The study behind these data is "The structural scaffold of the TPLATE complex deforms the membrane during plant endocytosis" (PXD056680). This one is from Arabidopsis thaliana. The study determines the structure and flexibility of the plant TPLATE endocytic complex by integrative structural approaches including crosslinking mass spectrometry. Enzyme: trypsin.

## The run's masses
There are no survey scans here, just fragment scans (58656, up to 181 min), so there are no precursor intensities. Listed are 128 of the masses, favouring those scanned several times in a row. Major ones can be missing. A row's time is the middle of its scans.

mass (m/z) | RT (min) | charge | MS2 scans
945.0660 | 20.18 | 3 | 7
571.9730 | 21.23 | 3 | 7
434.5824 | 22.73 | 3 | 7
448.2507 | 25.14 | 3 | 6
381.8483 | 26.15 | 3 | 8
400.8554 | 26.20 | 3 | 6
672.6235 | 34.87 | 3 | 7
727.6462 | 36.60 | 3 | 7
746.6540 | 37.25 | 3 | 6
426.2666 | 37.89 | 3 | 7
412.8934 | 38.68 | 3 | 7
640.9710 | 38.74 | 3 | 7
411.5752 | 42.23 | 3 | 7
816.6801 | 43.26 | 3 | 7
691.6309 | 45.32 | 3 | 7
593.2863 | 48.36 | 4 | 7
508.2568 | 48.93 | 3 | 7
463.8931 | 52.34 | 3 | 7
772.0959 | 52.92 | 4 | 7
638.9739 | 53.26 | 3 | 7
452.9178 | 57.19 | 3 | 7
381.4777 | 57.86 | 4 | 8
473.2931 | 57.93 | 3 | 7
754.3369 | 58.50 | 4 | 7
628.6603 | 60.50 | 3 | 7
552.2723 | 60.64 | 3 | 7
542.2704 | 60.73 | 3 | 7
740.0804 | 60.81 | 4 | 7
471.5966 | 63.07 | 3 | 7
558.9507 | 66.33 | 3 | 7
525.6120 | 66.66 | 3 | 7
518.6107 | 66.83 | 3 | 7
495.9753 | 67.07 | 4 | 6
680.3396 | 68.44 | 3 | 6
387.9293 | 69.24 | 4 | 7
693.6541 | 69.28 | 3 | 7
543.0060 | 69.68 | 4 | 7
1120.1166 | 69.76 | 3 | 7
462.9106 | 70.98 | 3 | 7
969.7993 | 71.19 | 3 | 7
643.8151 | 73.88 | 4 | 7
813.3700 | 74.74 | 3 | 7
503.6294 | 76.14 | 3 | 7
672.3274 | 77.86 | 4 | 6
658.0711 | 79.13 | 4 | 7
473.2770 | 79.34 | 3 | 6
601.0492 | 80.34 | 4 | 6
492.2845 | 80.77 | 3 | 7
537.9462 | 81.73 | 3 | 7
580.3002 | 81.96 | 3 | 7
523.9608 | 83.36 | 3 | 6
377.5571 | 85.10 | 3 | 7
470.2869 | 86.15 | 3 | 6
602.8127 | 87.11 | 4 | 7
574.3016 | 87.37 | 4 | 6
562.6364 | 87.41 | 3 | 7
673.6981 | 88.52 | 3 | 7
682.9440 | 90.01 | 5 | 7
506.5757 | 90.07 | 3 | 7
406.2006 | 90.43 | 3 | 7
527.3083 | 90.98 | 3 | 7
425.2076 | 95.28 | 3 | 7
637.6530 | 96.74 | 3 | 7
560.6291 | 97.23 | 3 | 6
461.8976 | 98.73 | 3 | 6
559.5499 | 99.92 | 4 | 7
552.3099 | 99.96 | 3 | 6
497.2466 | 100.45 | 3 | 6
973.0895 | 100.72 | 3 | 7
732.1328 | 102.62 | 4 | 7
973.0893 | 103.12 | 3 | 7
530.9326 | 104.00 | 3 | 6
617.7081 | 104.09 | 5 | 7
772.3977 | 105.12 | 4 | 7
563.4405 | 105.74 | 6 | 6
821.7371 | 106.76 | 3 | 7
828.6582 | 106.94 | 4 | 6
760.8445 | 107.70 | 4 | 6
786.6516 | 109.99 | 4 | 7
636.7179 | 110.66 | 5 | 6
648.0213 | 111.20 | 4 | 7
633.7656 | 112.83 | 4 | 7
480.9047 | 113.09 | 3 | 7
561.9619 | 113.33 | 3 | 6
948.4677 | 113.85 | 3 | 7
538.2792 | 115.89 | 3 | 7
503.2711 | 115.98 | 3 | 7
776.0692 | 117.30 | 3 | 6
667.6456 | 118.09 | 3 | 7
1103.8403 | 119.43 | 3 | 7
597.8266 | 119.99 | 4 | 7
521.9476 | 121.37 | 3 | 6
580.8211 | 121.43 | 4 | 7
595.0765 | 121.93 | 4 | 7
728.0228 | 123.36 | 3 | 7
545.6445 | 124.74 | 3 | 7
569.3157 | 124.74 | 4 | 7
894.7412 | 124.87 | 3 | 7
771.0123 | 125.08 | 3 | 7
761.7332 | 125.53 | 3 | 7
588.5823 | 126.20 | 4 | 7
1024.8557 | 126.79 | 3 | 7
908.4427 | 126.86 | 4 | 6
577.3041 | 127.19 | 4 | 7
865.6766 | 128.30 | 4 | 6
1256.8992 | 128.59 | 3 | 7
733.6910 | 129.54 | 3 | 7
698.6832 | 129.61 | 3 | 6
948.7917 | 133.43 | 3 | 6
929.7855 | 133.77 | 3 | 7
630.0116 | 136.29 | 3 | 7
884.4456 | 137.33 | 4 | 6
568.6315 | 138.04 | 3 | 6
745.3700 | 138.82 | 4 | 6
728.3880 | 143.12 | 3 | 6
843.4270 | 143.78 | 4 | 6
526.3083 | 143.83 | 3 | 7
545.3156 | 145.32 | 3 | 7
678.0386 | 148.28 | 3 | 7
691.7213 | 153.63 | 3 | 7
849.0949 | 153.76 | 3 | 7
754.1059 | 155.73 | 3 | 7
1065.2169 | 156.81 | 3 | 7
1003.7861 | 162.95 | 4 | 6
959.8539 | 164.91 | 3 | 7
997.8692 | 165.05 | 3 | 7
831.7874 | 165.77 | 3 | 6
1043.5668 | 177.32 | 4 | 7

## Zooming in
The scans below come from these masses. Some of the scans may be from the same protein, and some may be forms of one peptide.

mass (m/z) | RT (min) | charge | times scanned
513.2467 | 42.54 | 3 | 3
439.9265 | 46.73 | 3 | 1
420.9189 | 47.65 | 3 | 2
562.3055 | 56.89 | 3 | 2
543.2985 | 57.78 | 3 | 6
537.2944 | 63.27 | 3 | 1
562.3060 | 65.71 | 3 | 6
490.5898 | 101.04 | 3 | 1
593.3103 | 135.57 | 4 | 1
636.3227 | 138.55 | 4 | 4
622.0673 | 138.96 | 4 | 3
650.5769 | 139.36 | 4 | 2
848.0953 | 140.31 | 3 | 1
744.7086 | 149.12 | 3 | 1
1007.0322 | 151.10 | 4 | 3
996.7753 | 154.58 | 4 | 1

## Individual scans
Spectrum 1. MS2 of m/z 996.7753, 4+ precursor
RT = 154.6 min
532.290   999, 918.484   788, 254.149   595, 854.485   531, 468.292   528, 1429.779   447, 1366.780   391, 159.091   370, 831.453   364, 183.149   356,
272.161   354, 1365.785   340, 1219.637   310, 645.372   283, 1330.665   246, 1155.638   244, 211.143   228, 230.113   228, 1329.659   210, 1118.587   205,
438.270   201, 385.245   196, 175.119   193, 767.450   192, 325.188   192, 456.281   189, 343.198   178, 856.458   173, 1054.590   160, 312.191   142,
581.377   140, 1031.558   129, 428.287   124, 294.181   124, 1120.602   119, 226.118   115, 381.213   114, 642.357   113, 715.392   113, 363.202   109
Peak labels:
| m/z | ion |
|---|---|
| 175.12 | y1+ +R |
| 532.29 | y4+ +PM[Oxidation]L |
| 645.37 | y5+ +L |
| 831.45 | y6+ +W |
| 918.48 | y7+ +S |
| 1031.56 | y8+ +I |
| 1118.59 | y9+ +S |
| 1219.64 | y10+ +T |
| 1429.78 | y12+ +PI |
| 715.39 | y12++ |
| 272.16 | b3+ +GTL |
| 385.25 | b4+ +L |
| 456.28 | b5+ +A |
| 642.36 | b6+ +W |
| 856.46 | b8+ +DV |
| 1329.66 | b12+ |
| 468.29 | y4-CH4SO+ |
| 581.38 | y5-CH4SO+ |
| 767.45 | y6-CH4SO+ |
| 854.49 | y7-CH4SO+ |
| 1365.79 | y12-CH4SO+ |
| 254.15 | b3-H2O+ |
| 438.27 | b5-H2O+ |
| 428.29 | a5+ |
| 183.15 | int PI-CO |
| 211.14 | int PI |
| 226.12 | int QP |
| 230.11 | int TQ |
| 294.18 | int PIT-H2O |
| 312.19 | int PIT |
| 325.19 | int ITQ-H2O |
| 343.20 | int ITQ |
| 159.09 | W immonium |
| 1330.67 | b12+ isotope |
| 1366.78 | y12-CH4SO+ isotope |
Top hit: GTLLAWDVSTERPNMIGITQVGSQPITSISWLPM[Oxidation]LR
Conf.: probable

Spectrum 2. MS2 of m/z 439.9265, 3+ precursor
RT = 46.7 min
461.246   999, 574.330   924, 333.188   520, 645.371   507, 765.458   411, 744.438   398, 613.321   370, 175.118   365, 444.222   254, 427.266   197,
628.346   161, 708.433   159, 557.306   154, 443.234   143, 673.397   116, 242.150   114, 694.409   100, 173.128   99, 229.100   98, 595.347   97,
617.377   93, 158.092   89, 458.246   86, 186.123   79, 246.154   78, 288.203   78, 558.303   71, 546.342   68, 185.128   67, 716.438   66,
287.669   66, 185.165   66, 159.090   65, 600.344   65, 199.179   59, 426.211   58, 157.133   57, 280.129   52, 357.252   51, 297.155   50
Peak labels:
| m/z | ion |
|---|---|
| 175.12 | y1+ +R |
| 246.15 | y2+ +A |
| 333.19 | y3+ +S |
| 461.25 | y4+ +Q |
| 673.40 | y6+ +VL |
| 186.12 | b1+ +[Carbamidomethyl]-K |
| 427.27 | b3+ +QL |
| 574.33 | b4+ +F |
| 287.67 | b4++ |
| 645.37 | b5+ +A |
| 744.44 | b6+ +V |
| 158.09 | y1-NH3+ |
| 443.23 | y4-H2O+ |
| 444.22 | y4-NH3+ |
| 297.16 | b2-NH3+ |
| 557.31 | b4-NH3+ |
| 628.35 | b5-NH3+ |
| 546.34 | a4+ |
| 617.38 | a5+ |
| 716.44 | a6+ |
| 242.15 | int QL |
Top hit: [Carbamidomethyl]-KQLFAVLQSAR
Conf.: favoured

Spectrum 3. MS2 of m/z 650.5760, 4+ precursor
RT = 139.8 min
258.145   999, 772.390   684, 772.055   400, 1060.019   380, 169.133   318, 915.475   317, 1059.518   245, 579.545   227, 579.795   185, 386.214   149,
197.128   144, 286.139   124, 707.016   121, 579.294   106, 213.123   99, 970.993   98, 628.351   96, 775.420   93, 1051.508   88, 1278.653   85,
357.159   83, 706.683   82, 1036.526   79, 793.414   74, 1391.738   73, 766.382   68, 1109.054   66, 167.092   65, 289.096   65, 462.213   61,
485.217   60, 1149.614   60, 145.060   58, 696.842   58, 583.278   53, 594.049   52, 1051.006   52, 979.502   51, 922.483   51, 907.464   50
Peak labels: no ion series assigned
Top hit: no confident match

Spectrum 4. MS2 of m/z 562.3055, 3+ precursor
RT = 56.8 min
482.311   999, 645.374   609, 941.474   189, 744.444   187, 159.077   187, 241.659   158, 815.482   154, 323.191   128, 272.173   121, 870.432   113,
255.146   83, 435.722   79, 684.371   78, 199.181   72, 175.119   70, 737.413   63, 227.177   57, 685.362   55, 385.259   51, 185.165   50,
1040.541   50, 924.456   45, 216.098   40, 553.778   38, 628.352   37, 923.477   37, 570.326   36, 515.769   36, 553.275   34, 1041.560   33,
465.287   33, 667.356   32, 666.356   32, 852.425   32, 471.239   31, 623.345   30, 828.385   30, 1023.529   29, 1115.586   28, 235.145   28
Peak labels:
| m/z | ion |
|---|---|
| 175.12 | y1+ +R |
| 272.17 | y2+ +P |
| 385.26 | y3+ +L |
| 482.31 | y4+ +P |
| 241.66 | y4++ |
| 645.37 | y5+ +Y |
| 323.19 | y5++ |
| 744.44 | y6+ +V |
| 815.48 | y7+ +A |
| 1115.59 | y10+ +GGE[Carbamidomethyl] |
| 227.18 | b2+ +IL |
| 570.33 | b5+ +SQQ |
| 684.37 | b7+ +GG |
| 870.43 | b8+ +E[Carbamidomethyl] |
| 941.47 | b9+ +A |
| 1040.54 | b10+ +V |
| 255.15 | y2-NH3+ |
| 465.29 | y4-NH3+ |
| 628.35 | y5-NH3+ |
| 666.36 | b7-H2O+ |
| 852.43 | b8-H2O+ |
| 199.18 | a2+ |
| 216.10 | int SQ |
Top hit: ILSQQGGE[Carbamidomethyl]AVYPLPR
Conf.: favoured

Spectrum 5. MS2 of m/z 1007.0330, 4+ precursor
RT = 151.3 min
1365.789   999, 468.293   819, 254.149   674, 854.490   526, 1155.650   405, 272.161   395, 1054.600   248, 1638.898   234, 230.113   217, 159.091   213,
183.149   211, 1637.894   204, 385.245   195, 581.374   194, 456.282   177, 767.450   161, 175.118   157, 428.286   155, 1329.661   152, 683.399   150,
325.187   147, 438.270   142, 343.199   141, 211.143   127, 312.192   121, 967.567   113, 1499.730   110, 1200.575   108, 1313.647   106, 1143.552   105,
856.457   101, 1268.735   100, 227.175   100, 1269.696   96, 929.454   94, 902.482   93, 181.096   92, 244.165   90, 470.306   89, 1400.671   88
Peak labels:
| m/z | ion |
|---|---|
| 175.12 | y1+ +R |
| 272.16 | b3+ +GTL |
| 385.25 | b4+ +L |
| 456.28 | b5+ +A |
| 856.46 | b8+ +WDV |
| 254.15 | b3-H2O+ |
| 438.27 | b5-H2O+ |
| 244.17 | a3+ |
| 428.29 | a5+ |
| 312.19 | int PIT |
| 325.19 | int ITQ-H2O |
| 343.20 | int ITQ |
| 159.09 | W immonium |
Top hit: GTLLAWDVSTERPNM[Carbamidomethyl]IGITQVGSQPITSISWLPMLR
Conf.: outside chance
Alternative assignments: GTLLAWDVSTE[Carbamidomethyl]RPNMIGITQVGSQPITSISWLPMLR (outside chance)
The peaks do not settle the modification site.

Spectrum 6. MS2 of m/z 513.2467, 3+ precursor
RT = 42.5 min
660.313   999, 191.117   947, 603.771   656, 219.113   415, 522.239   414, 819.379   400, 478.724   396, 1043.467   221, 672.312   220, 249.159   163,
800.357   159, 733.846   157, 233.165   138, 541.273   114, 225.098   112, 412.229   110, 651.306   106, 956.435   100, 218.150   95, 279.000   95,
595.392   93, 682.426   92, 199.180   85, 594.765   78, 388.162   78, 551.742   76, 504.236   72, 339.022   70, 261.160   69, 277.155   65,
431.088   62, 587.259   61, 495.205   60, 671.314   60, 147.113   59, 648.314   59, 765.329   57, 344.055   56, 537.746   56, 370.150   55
Peak labels:
| m/z | ion |
|---|---|
| 147.11 | y1+ +K |
| 218.15 | y2+ +A |
| 412.23 | y4+ +GH |
| 541.27 | y5+ +E |
| 672.31 | y6+ +M |
| 819.38 | y7+ +F |
| 956.44 | y8+ +H |
| 478.72 | y8++ |
| 1043.47 | y9+ +S |
| 522.24 | y9++ |
| 603.77 | y10++ +Y |
| 660.31 | y11++ +L |
| 733.85 | y12++ +F |
| 219.11 | b2+ +AF |
| 594.77 | y10-H2O++ |
| 651.31 | y11-H2O++ |
| 191.12 | a2+ |
| 225.10 | int SH |
| 233.17 | int FL-CO |
| 249.16 | int LY-CO |
| 261.16 | int FL |
| 277.16 | int LY |
| 370.15 | int YSH-H2O |
| 388.16 | int YSH |
Top hit: AFLYSHFMEGHAK
Conf.: secure

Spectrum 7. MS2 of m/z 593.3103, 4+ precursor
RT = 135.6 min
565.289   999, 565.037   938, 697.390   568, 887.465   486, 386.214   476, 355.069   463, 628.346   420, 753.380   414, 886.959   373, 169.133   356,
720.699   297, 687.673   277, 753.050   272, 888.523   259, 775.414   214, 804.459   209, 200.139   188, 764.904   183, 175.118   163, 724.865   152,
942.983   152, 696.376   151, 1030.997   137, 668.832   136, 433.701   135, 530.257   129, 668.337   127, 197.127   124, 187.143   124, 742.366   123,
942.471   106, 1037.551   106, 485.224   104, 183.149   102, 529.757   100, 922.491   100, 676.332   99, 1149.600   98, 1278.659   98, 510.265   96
Peak labels:
| m/z | ion |
|---|---|
| 175.12 | y1+ +R |
| 386.21 | y3+ +PN |
| 628.35 | y5+ +NK |
| 775.41 | y6+ +F |
| 922.49 | y7+ +F |
| 1149.60 | y9+ +LN |
| 1278.66 | y10+ +E |
| 696.38 | y11++ +L |
| 764.90 | y12++ +H |
| 510.27 | y12+++ |
| 886.96 | y14++ +PF |
| 1031.00 | y16++ +C[Carbamidomethyl]Q |
| 687.67 | y16+++ |
| 720.70 | y17+++ +V |
| 753.05 | y18+++ +P |
| 565.04 | y18++++ |
| 724.87 | b12++ |
| 942.47 | y15-NH3++ |
| 183.15 | a2+ |
| 565.29 | y18++++ isotope |
| 753.38 | y18+++ isotope |
| 887.47 | y14++ isotope |
Top hit: IPVC[Carbamidomethyl]QPFHLELNFFNKPNR
Conf.: secure

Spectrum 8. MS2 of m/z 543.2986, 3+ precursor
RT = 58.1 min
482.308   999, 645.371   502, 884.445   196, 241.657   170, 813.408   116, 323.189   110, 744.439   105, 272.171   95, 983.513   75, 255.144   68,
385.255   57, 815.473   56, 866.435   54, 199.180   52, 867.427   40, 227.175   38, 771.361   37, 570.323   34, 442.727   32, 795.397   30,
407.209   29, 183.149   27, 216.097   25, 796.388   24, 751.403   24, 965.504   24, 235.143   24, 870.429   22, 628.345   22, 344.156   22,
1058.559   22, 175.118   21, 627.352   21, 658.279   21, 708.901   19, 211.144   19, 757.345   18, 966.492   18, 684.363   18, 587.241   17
Peak labels:
| m/z | ion |
|---|---|
| 175.12 | y1+ +R |
| 272.17 | y2+ +P |
| 385.26 | y3+ +L |
| 482.31 | y4+ +P |
| 241.66 | y4++ |
| 645.37 | y5+ +Y |
| 323.19 | y5++ |
| 744.44 | y6+ +V |
| 815.47 | y7+ +A |
| 1058.56 | y10+ +GGE |
| 227.18 | b2+ +IL |
| 570.32 | b5+ +SQQ |
| 684.36 | b7+ +GG |
| 813.41 | b8+ +E |
| 884.45 | b9+ +A |
| 983.51 | b10+ +V |
| 255.14 | y2-NH3+ |
| 628.35 | y5-NH3+ |
| 795.40 | b8-H2O+ |
| 796.39 | b8-NH3+ |
| 866.44 | b9-H2O+ |
| 867.43 | b9-NH3+ |
| 965.50 | b10-H2O+ |
| 966.49 | b10-NH3+ |
| 199.18 | a2+ |
| 183.15 | int PL-CO |
| 211.14 | int PL |
| 216.10 | int SQ |
| 344.16 | int SQQ |
Top hit: ILSQQGGEAVYPLPR
Conf.: secure

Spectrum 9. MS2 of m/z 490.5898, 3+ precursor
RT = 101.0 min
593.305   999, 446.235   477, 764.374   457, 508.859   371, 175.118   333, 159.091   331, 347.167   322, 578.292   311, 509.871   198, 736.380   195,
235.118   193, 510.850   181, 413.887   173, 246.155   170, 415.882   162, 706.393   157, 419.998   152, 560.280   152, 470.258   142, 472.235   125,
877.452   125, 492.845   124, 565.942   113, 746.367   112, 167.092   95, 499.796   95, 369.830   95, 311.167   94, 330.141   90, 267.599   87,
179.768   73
Peak labels:
| m/z | ion |
|---|---|
| 175.12 | y1+ +R |
| 347.17 | y3+ +GD |
| 446.24 | y4+ +V |
| 593.31 | y5+ +F |
| 706.39 | y6+ +I |
| 235.12 | b2+ +HP |
| 578.29 | b5+ +TLE |
| 764.37 | b6+ +W |
| 877.45 | b7+ +I |
| 330.14 | y3-NH3+ |
| 560.28 | b5-H2O+ |
| 746.37 | b6-H2O+ |
| 736.38 | a6+ |
| 159.09 | W immonium |
Top hit: HPTLEWIFVGDR
Conf.: secure

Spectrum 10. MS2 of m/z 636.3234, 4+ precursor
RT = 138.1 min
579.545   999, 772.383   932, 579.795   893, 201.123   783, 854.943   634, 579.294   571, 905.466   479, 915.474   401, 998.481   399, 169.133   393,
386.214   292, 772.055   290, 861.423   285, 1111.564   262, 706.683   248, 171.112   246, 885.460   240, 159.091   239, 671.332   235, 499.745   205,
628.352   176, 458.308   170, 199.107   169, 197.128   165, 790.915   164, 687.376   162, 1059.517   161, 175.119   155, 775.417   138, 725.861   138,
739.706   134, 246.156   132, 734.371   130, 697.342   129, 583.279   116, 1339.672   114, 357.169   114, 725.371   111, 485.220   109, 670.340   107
Peak labels:
| m/z | ion |
|---|---|
| 175.12 | y1+ +R |
| 386.21 | y3+ +PN |
| 628.35 | y5+ +NK |
| 775.42 | y6+ +F |
| 915.47 | y14++ |
| 1059.52 | y16++ +C[Carbamidomethyl]Q |
| 706.68 | y16+++ |
| 739.71 | y17+++ +V |
| 772.06 | y18+++ +P |
| 579.29 | y18++++ |
| 905.47 | y7-NH3+ |
| 201.12 | a2+ |
| 485.22 | int PVC[Carbamidomethyl]Q |
| 579.55 | y18++++ isotope |
| 579.80 | y18++++ 2nd isotope |
Top hit: DIPVC[Carbamidomethyl]QPFH[Carbamidomethyl]LELNFFNKPNR
Conf.: outside chance
Alternative assignments: DIPVC[Carbamidomethyl]QPFHLE[Carbamidomethyl]LNFFNKPNR (outside chance)
The peaks do not settle the modification site.

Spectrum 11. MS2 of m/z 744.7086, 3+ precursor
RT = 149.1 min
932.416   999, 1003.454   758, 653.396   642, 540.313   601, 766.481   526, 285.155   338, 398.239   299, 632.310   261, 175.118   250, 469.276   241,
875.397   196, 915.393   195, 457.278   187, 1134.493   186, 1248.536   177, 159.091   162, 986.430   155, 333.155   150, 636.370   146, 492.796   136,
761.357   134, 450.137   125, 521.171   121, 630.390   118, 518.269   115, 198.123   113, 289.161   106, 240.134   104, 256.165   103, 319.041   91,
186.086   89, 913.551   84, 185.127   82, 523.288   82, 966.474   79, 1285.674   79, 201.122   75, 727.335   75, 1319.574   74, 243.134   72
Peak labels:
| m/z | ion |
|---|---|
| 175.12 | y1+ +R |
| 289.16 | y2+ +N |
| 518.27 | y4+ +TQ |
| 632.31 | y5+ +N |
| 761.36 | y6+ +E |
| 875.40 | y7+ +N |
| 932.42 | y8+ +G |
| 1003.45 | y9+ +A |
| 1134.49 | y10+ +M |
| 1248.54 | y11+ +N |
| 1319.57 | y12+ +A |
| 285.16 | b2+ +[Carbamidomethyl]-LN |
| 398.24 | b3+ +L |
| 469.28 | b4+ +A |
| 540.31 | b5+ +A |
| 653.40 | b6+ +L |
| 766.48 | b7+ +I |
| 913.55 | b8+ +F |
| 915.39 | y8-NH3+ |
| 986.43 | y9-NH3+ |
| 523.29 | b5-NH3+ |
| 636.37 | b6-NH3+ |
| 185.13 | int LA |
| 186.09 | int AN |
| 256.17 | int LAA |
| 333.16 | int FAN |
Top hit: [Carbamidomethyl]-LNLAALIFANMAGNENTQNR
Conf.: favoured

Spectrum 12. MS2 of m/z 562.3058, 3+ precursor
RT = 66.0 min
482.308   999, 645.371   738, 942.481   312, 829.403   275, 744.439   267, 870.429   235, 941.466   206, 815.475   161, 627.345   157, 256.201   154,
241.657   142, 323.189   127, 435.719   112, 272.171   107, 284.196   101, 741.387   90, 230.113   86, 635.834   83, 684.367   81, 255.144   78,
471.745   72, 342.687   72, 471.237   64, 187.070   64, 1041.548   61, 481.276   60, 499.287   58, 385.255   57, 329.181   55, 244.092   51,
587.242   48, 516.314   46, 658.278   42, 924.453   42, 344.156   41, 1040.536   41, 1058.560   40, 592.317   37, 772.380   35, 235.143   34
Against scan 8, the neutral mass is about 57.02 Da heavier. Recurring here: scan 8's y3+, y4+, y4++, y5+, y5++, y6+, y7+ and y10+. Shifted by that mass: scan 8's b2+ to 284.20, b5+ to 627.35, b7+ to 741.39, b8+ to 870.43, b9+ to 941.47.
Peak labels:
| m/z | ion |
|---|---|
| 272.17 | y2+ +PR |
| 385.26 | y3+ +L |
| 482.31 | y4+ +P |
| 241.66 | y4++ |
| 645.37 | y5+ +Y |
| 323.19 | y5++ |
| 744.44 | y6+ +V |
| 815.48 | y7+ +A |
| 1058.56 | y10+ +GGE |
| 284.20 | b2+ +[Carbamidomethyl]-IL |
| 499.29 | b4+ +SQ |
| 627.35 | b5+ +Q |
| 684.37 | b6+ +G |
| 741.39 | b7+ +G |
| 870.43 | b8+ +E |
| 941.47 | b9+ +A |
| 1040.54 | b10+ +V |
| 255.14 | y2-NH3+ |
| 481.28 | b4-H2O+ |
| 256.20 | a2+ |
| 187.07 | int GE |
| 244.09 | int GGE |
| 329.18 | int LSQ |
| 344.16 | int SQQ |
Top hit: [Carbamidomethyl]-ILSQQGGEAVYPLPR
Conf.: favoured

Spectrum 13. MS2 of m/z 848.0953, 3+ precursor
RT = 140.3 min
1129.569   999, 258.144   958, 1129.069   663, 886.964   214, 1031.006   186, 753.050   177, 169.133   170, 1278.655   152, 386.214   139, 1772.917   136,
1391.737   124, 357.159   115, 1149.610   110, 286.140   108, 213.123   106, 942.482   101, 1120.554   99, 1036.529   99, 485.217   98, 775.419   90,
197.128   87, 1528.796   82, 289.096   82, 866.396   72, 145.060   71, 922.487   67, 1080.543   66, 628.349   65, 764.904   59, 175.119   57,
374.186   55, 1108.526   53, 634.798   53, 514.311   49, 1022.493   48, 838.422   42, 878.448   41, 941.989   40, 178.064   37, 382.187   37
Against scan 7, the neutral mass is about 172.05 Da heavier. Shared peaks include that scan's y6+, y7+, y9+, y10+, y12++, y14++, y16++ and y18+++.
Peak labels:
| m/z | ion |
|---|---|
| 175.12 | y1+ +R |
| 386.21 | y3+ +PN |
| 514.31 | y4+ +K |
| 628.35 | y5+ +N |
| 775.42 | y6+ +F |
| 922.49 | y7+ +F |
| 1036.53 | y8+ +N |
| 1149.61 | y9+ +L |
| 1278.66 | y10+ +E |
| 1391.74 | y11+ +L |
| 1528.80 | y12+ +H |
| 764.90 | y12++ |
| 1772.92 | y14+ +PF |
| 886.96 | y14++ |
| 1031.01 | y16++ +C[Carbamidomethyl]Q |
| 1080.54 | y17++ +V |
| 1129.07 | y18++ +P |
| 753.05 | y18+++ |
| 286.14 | b2+ +[Carbamidomethyl]-DI |
| 878.45 | y14-NH3++ |
| 941.99 | y15-H2O++ |
| 942.48 | y15-NH3++ |
| 1022.49 | y16-NH3++ |
| 1120.55 | y18-NH3++ |
| 145.06 | a1+ |
| 258.14 | a2+ |
| 169.13 | int PV-CO |
| 197.13 | int PV |
| 289.10 | int C[Carbamidomethyl]Q |
| 357.16 | int PVC[Carbamidomethyl] |
| 382.19 | int PFH |
| 485.22 | int PVC[Carbamidomethyl]Q |
| 1129.57 | y18++ isotope |
Top hit: [Carbamidomethyl]-DIPVC[Carbamidomethyl]QPFHLELNFFNKPNR
Conf.: favoured
Alternative assignments: D[Carbamidomethyl]IPVC[Carbamidomethyl]QPFHLELNFFNKPNR (outside chance)
The peaks do not settle the modification site.

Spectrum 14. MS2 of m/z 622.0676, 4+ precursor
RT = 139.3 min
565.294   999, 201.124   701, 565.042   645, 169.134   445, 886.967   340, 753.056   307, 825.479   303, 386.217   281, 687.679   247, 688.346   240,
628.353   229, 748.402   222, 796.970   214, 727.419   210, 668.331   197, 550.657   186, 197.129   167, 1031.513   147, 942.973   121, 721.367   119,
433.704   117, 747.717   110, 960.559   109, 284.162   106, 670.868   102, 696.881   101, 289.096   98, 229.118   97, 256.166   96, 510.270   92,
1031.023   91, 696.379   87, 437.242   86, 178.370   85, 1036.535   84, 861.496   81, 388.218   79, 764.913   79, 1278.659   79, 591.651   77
Compared with scan 7, the neutral mass is about 115.03 Da heavier. Recurring here: scan 7's y10+, y11++, y12++, y12+++, y14++, y16+++, y18+++ and y18++++.
Peak labels:
| m/z | ion |
|---|---|
| 386.22 | y3+ +PNR |
| 628.35 | y5+ +NK |
| 388.22 | y6++ +F |
| 1036.54 | y8+ +NF |
| 1278.66 | y10+ +EL |
| 696.38 | y11++ +L |
| 764.91 | y12++ +H |
| 510.27 | y12+++ |
| 886.97 | y14++ +PF |
| 591.65 | y14+++ |
| 1031.02 | y16++ +C[Carbamidomethyl]Q |
| 687.68 | y16+++ |
| 753.06 | y18+++ +PV |
| 565.04 | y18++++ |
| 229.12 | b2+ +DI |
| 201.12 | a2+ |
| 565.29 | y18++++ isotope |
| 696.88 | y11++ isotope |
Top hit: DIPVC[Carbamidomethyl]QPFHLELNFFNKPNR
Conf.: secure

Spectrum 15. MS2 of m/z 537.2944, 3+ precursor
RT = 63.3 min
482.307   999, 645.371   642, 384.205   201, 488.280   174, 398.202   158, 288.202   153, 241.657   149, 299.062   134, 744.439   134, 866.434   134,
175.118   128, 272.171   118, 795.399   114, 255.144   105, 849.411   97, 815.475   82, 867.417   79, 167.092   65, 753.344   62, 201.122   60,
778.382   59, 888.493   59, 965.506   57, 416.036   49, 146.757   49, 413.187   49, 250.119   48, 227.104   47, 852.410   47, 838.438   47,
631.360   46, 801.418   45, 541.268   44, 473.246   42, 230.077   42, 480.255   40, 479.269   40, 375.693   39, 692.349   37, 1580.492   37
Peak labels:
| m/z | ion |
|---|---|
| 175.12 | y1+ +R |
| 272.17 | y2+ +P |
| 482.31 | y4+ +PL |
| 241.66 | y4++ |
| 645.37 | y5+ +Y |
| 744.44 | y6+ +V |
| 815.48 | y7+ +A |
| 692.35 | y13++ |
| 795.40 | b8+ |
| 866.43 | b9+ +A |
| 965.51 | b10+ +V |
| 255.14 | y2-NH3+ |
| 849.41 | b9-NH3+ |
| 838.44 | a9+ |
| 201.12 | int LS |
Top hit: ILSQQGGE[Dehydrated]AVYPLPR
Conf.: uncertain
Alternative assignments: ILS[Dehydrated]QQGGEAVYPLPR (outside chance)
The peaks do not settle the modification site.

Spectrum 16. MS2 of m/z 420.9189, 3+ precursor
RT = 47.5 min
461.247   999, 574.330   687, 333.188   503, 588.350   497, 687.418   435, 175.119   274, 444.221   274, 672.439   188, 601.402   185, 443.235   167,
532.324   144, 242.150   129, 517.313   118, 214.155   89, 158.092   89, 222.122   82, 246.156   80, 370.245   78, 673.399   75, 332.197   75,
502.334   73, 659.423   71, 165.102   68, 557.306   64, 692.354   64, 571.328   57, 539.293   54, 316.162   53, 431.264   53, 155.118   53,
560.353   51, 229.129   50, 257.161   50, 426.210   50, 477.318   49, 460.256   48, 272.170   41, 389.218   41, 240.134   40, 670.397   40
Peak labels:
| m/z | ion |
|---|---|
| 175.12 | y1+ +R |
| 246.16 | y2+ +A |
| 333.19 | y3+ +S |
| 461.25 | y4+ +Q |
| 574.33 | y5+ +L |
| 673.40 | y6+ +V |
| 257.16 | b2+ +KQ |
| 370.25 | b3+ +L |
| 517.31 | b4+ +F |
| 588.35 | b5+ +A |
| 687.42 | b6+ +V |
| 158.09 | y1-NH3+ |
| 229.13 | y2-NH3+ |
| 316.16 | y3-NH3+ |
| 443.24 | y4-H2O+ |
| 444.22 | y4-NH3+ |
| 222.12 | y4-H2O++ |
| 557.31 | y5-NH3+ |
| 240.13 | b2-NH3+ |
| 571.33 | b5-NH3+ |
| 670.40 | b6-NH3+ |
| 560.35 | a5+ |
| 659.42 | a6+ |
| 214.16 | int QL-CO |
| 242.15 | int QL |
| 332.20 | int LFA |
| 389.22 | int QLF |
| 431.26 | int LFAV |
| 460.26 | int QLFA |
Top hit: KQLFAVLQSAR
Conf.: secure

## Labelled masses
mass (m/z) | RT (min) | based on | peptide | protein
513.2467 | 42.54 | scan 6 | AFLYSHFMEGHAK | Transducin/WD40 repeat-like superfamily protein (A0A654FHP1)
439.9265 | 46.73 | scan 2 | [Carbamidomethyl]-KQLFAVLQSAR (uncertain) | Transducin/WD40 repeat-like superfamily protein (A0A654FHP1), if the peptide is right
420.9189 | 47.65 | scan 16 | KQLFAVLQSAR | Transducin/WD40 repeat-like superfamily protein (A0A654FHP1)
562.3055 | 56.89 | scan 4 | ILSQQGGE[Carbamidomethyl]AVYPLPR (uncertain) | Transducin/WD40 repeat-like superfamily protein (A0A654FHP1), if the peptide is right
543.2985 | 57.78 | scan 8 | ILSQQGGEAVYPLPR | Transducin/WD40 repeat-like superfamily protein (A0A654FHP1)
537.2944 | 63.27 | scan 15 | ILSQQGGE[Dehydrated]AVYPLPR (site uncertain) | Transducin/WD40 repeat-like superfamily protein (A0A654FHP1)
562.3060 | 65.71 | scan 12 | [Carbamidomethyl]-ILSQQGGEAVYPLPR (uncertain) | Transducin/WD40 repeat-like superfamily protein (A0A654FHP1), if the peptide is right
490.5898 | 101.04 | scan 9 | HPTLEWIFVGDR | Transducin/WD40 repeat-like superfamily protein (A0A654FHP1)
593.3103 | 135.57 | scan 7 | IPVC[Carbamidomethyl]QPFHLELNFFNKPNR | Transducin/WD40 repeat-like superfamily protein (A0A654FHP1)
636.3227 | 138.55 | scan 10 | DIPVC[Carbamidomethyl]QPFH[Carbamidomethyl]LELNFFNKPNR (only a guess) | Transducin/WD40 repeat-like superfamily protein (A0A654FHP1), if the peptide is right
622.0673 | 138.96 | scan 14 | DIPVC[Carbamidomethyl]QPFHLELNFFNKPNR | Transducin/WD40 repeat-like superfamily protein (A0A654FHP1)
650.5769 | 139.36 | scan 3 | unknown | -
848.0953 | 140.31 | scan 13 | [Carbamidomethyl]-DIPVC[Carbamidomethyl]QPFHLELNFFNKPNR (uncertain) | Transducin/WD40 repeat-like superfamily protein (A0A654FHP1), if the peptide is right
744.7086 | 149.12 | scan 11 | [Carbamidomethyl]-LNLAALIFANMAGNENTQNR (uncertain) | Transducin/WD40 repeat-like superfamily protein (A0A654FHP1), if the peptide is right
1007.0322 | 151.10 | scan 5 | GTLLAWDVSTERPNM[Carbamidomethyl]IGITQVGSQPITSISWLPMLR (only a guess) | Transducin/WD40 repeat-like superfamily protein (A0A654FHP1), if the peptide is right
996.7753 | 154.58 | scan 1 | GTLLAWDVSTERPNMIGITQVGSQPITSISWLPM[Oxidation]LR | Transducin/WD40 repeat-like superfamily protein (A0A654FHP1)

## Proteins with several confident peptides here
- Scans 1, 6, 7, 8, 9, 14, 15 and 16: 7 peptides of Transducin/WD40 repeat-like superfamily protein (AN1_LOCUS15418, A0A654FHP1). These scans cover residues 211-222, 224-259, 304-318, 356-366, 413-425 and 446-465 of its 1584 residues. Scans 2, 4, 5, 10, 11, 12 and 13 may belong here too.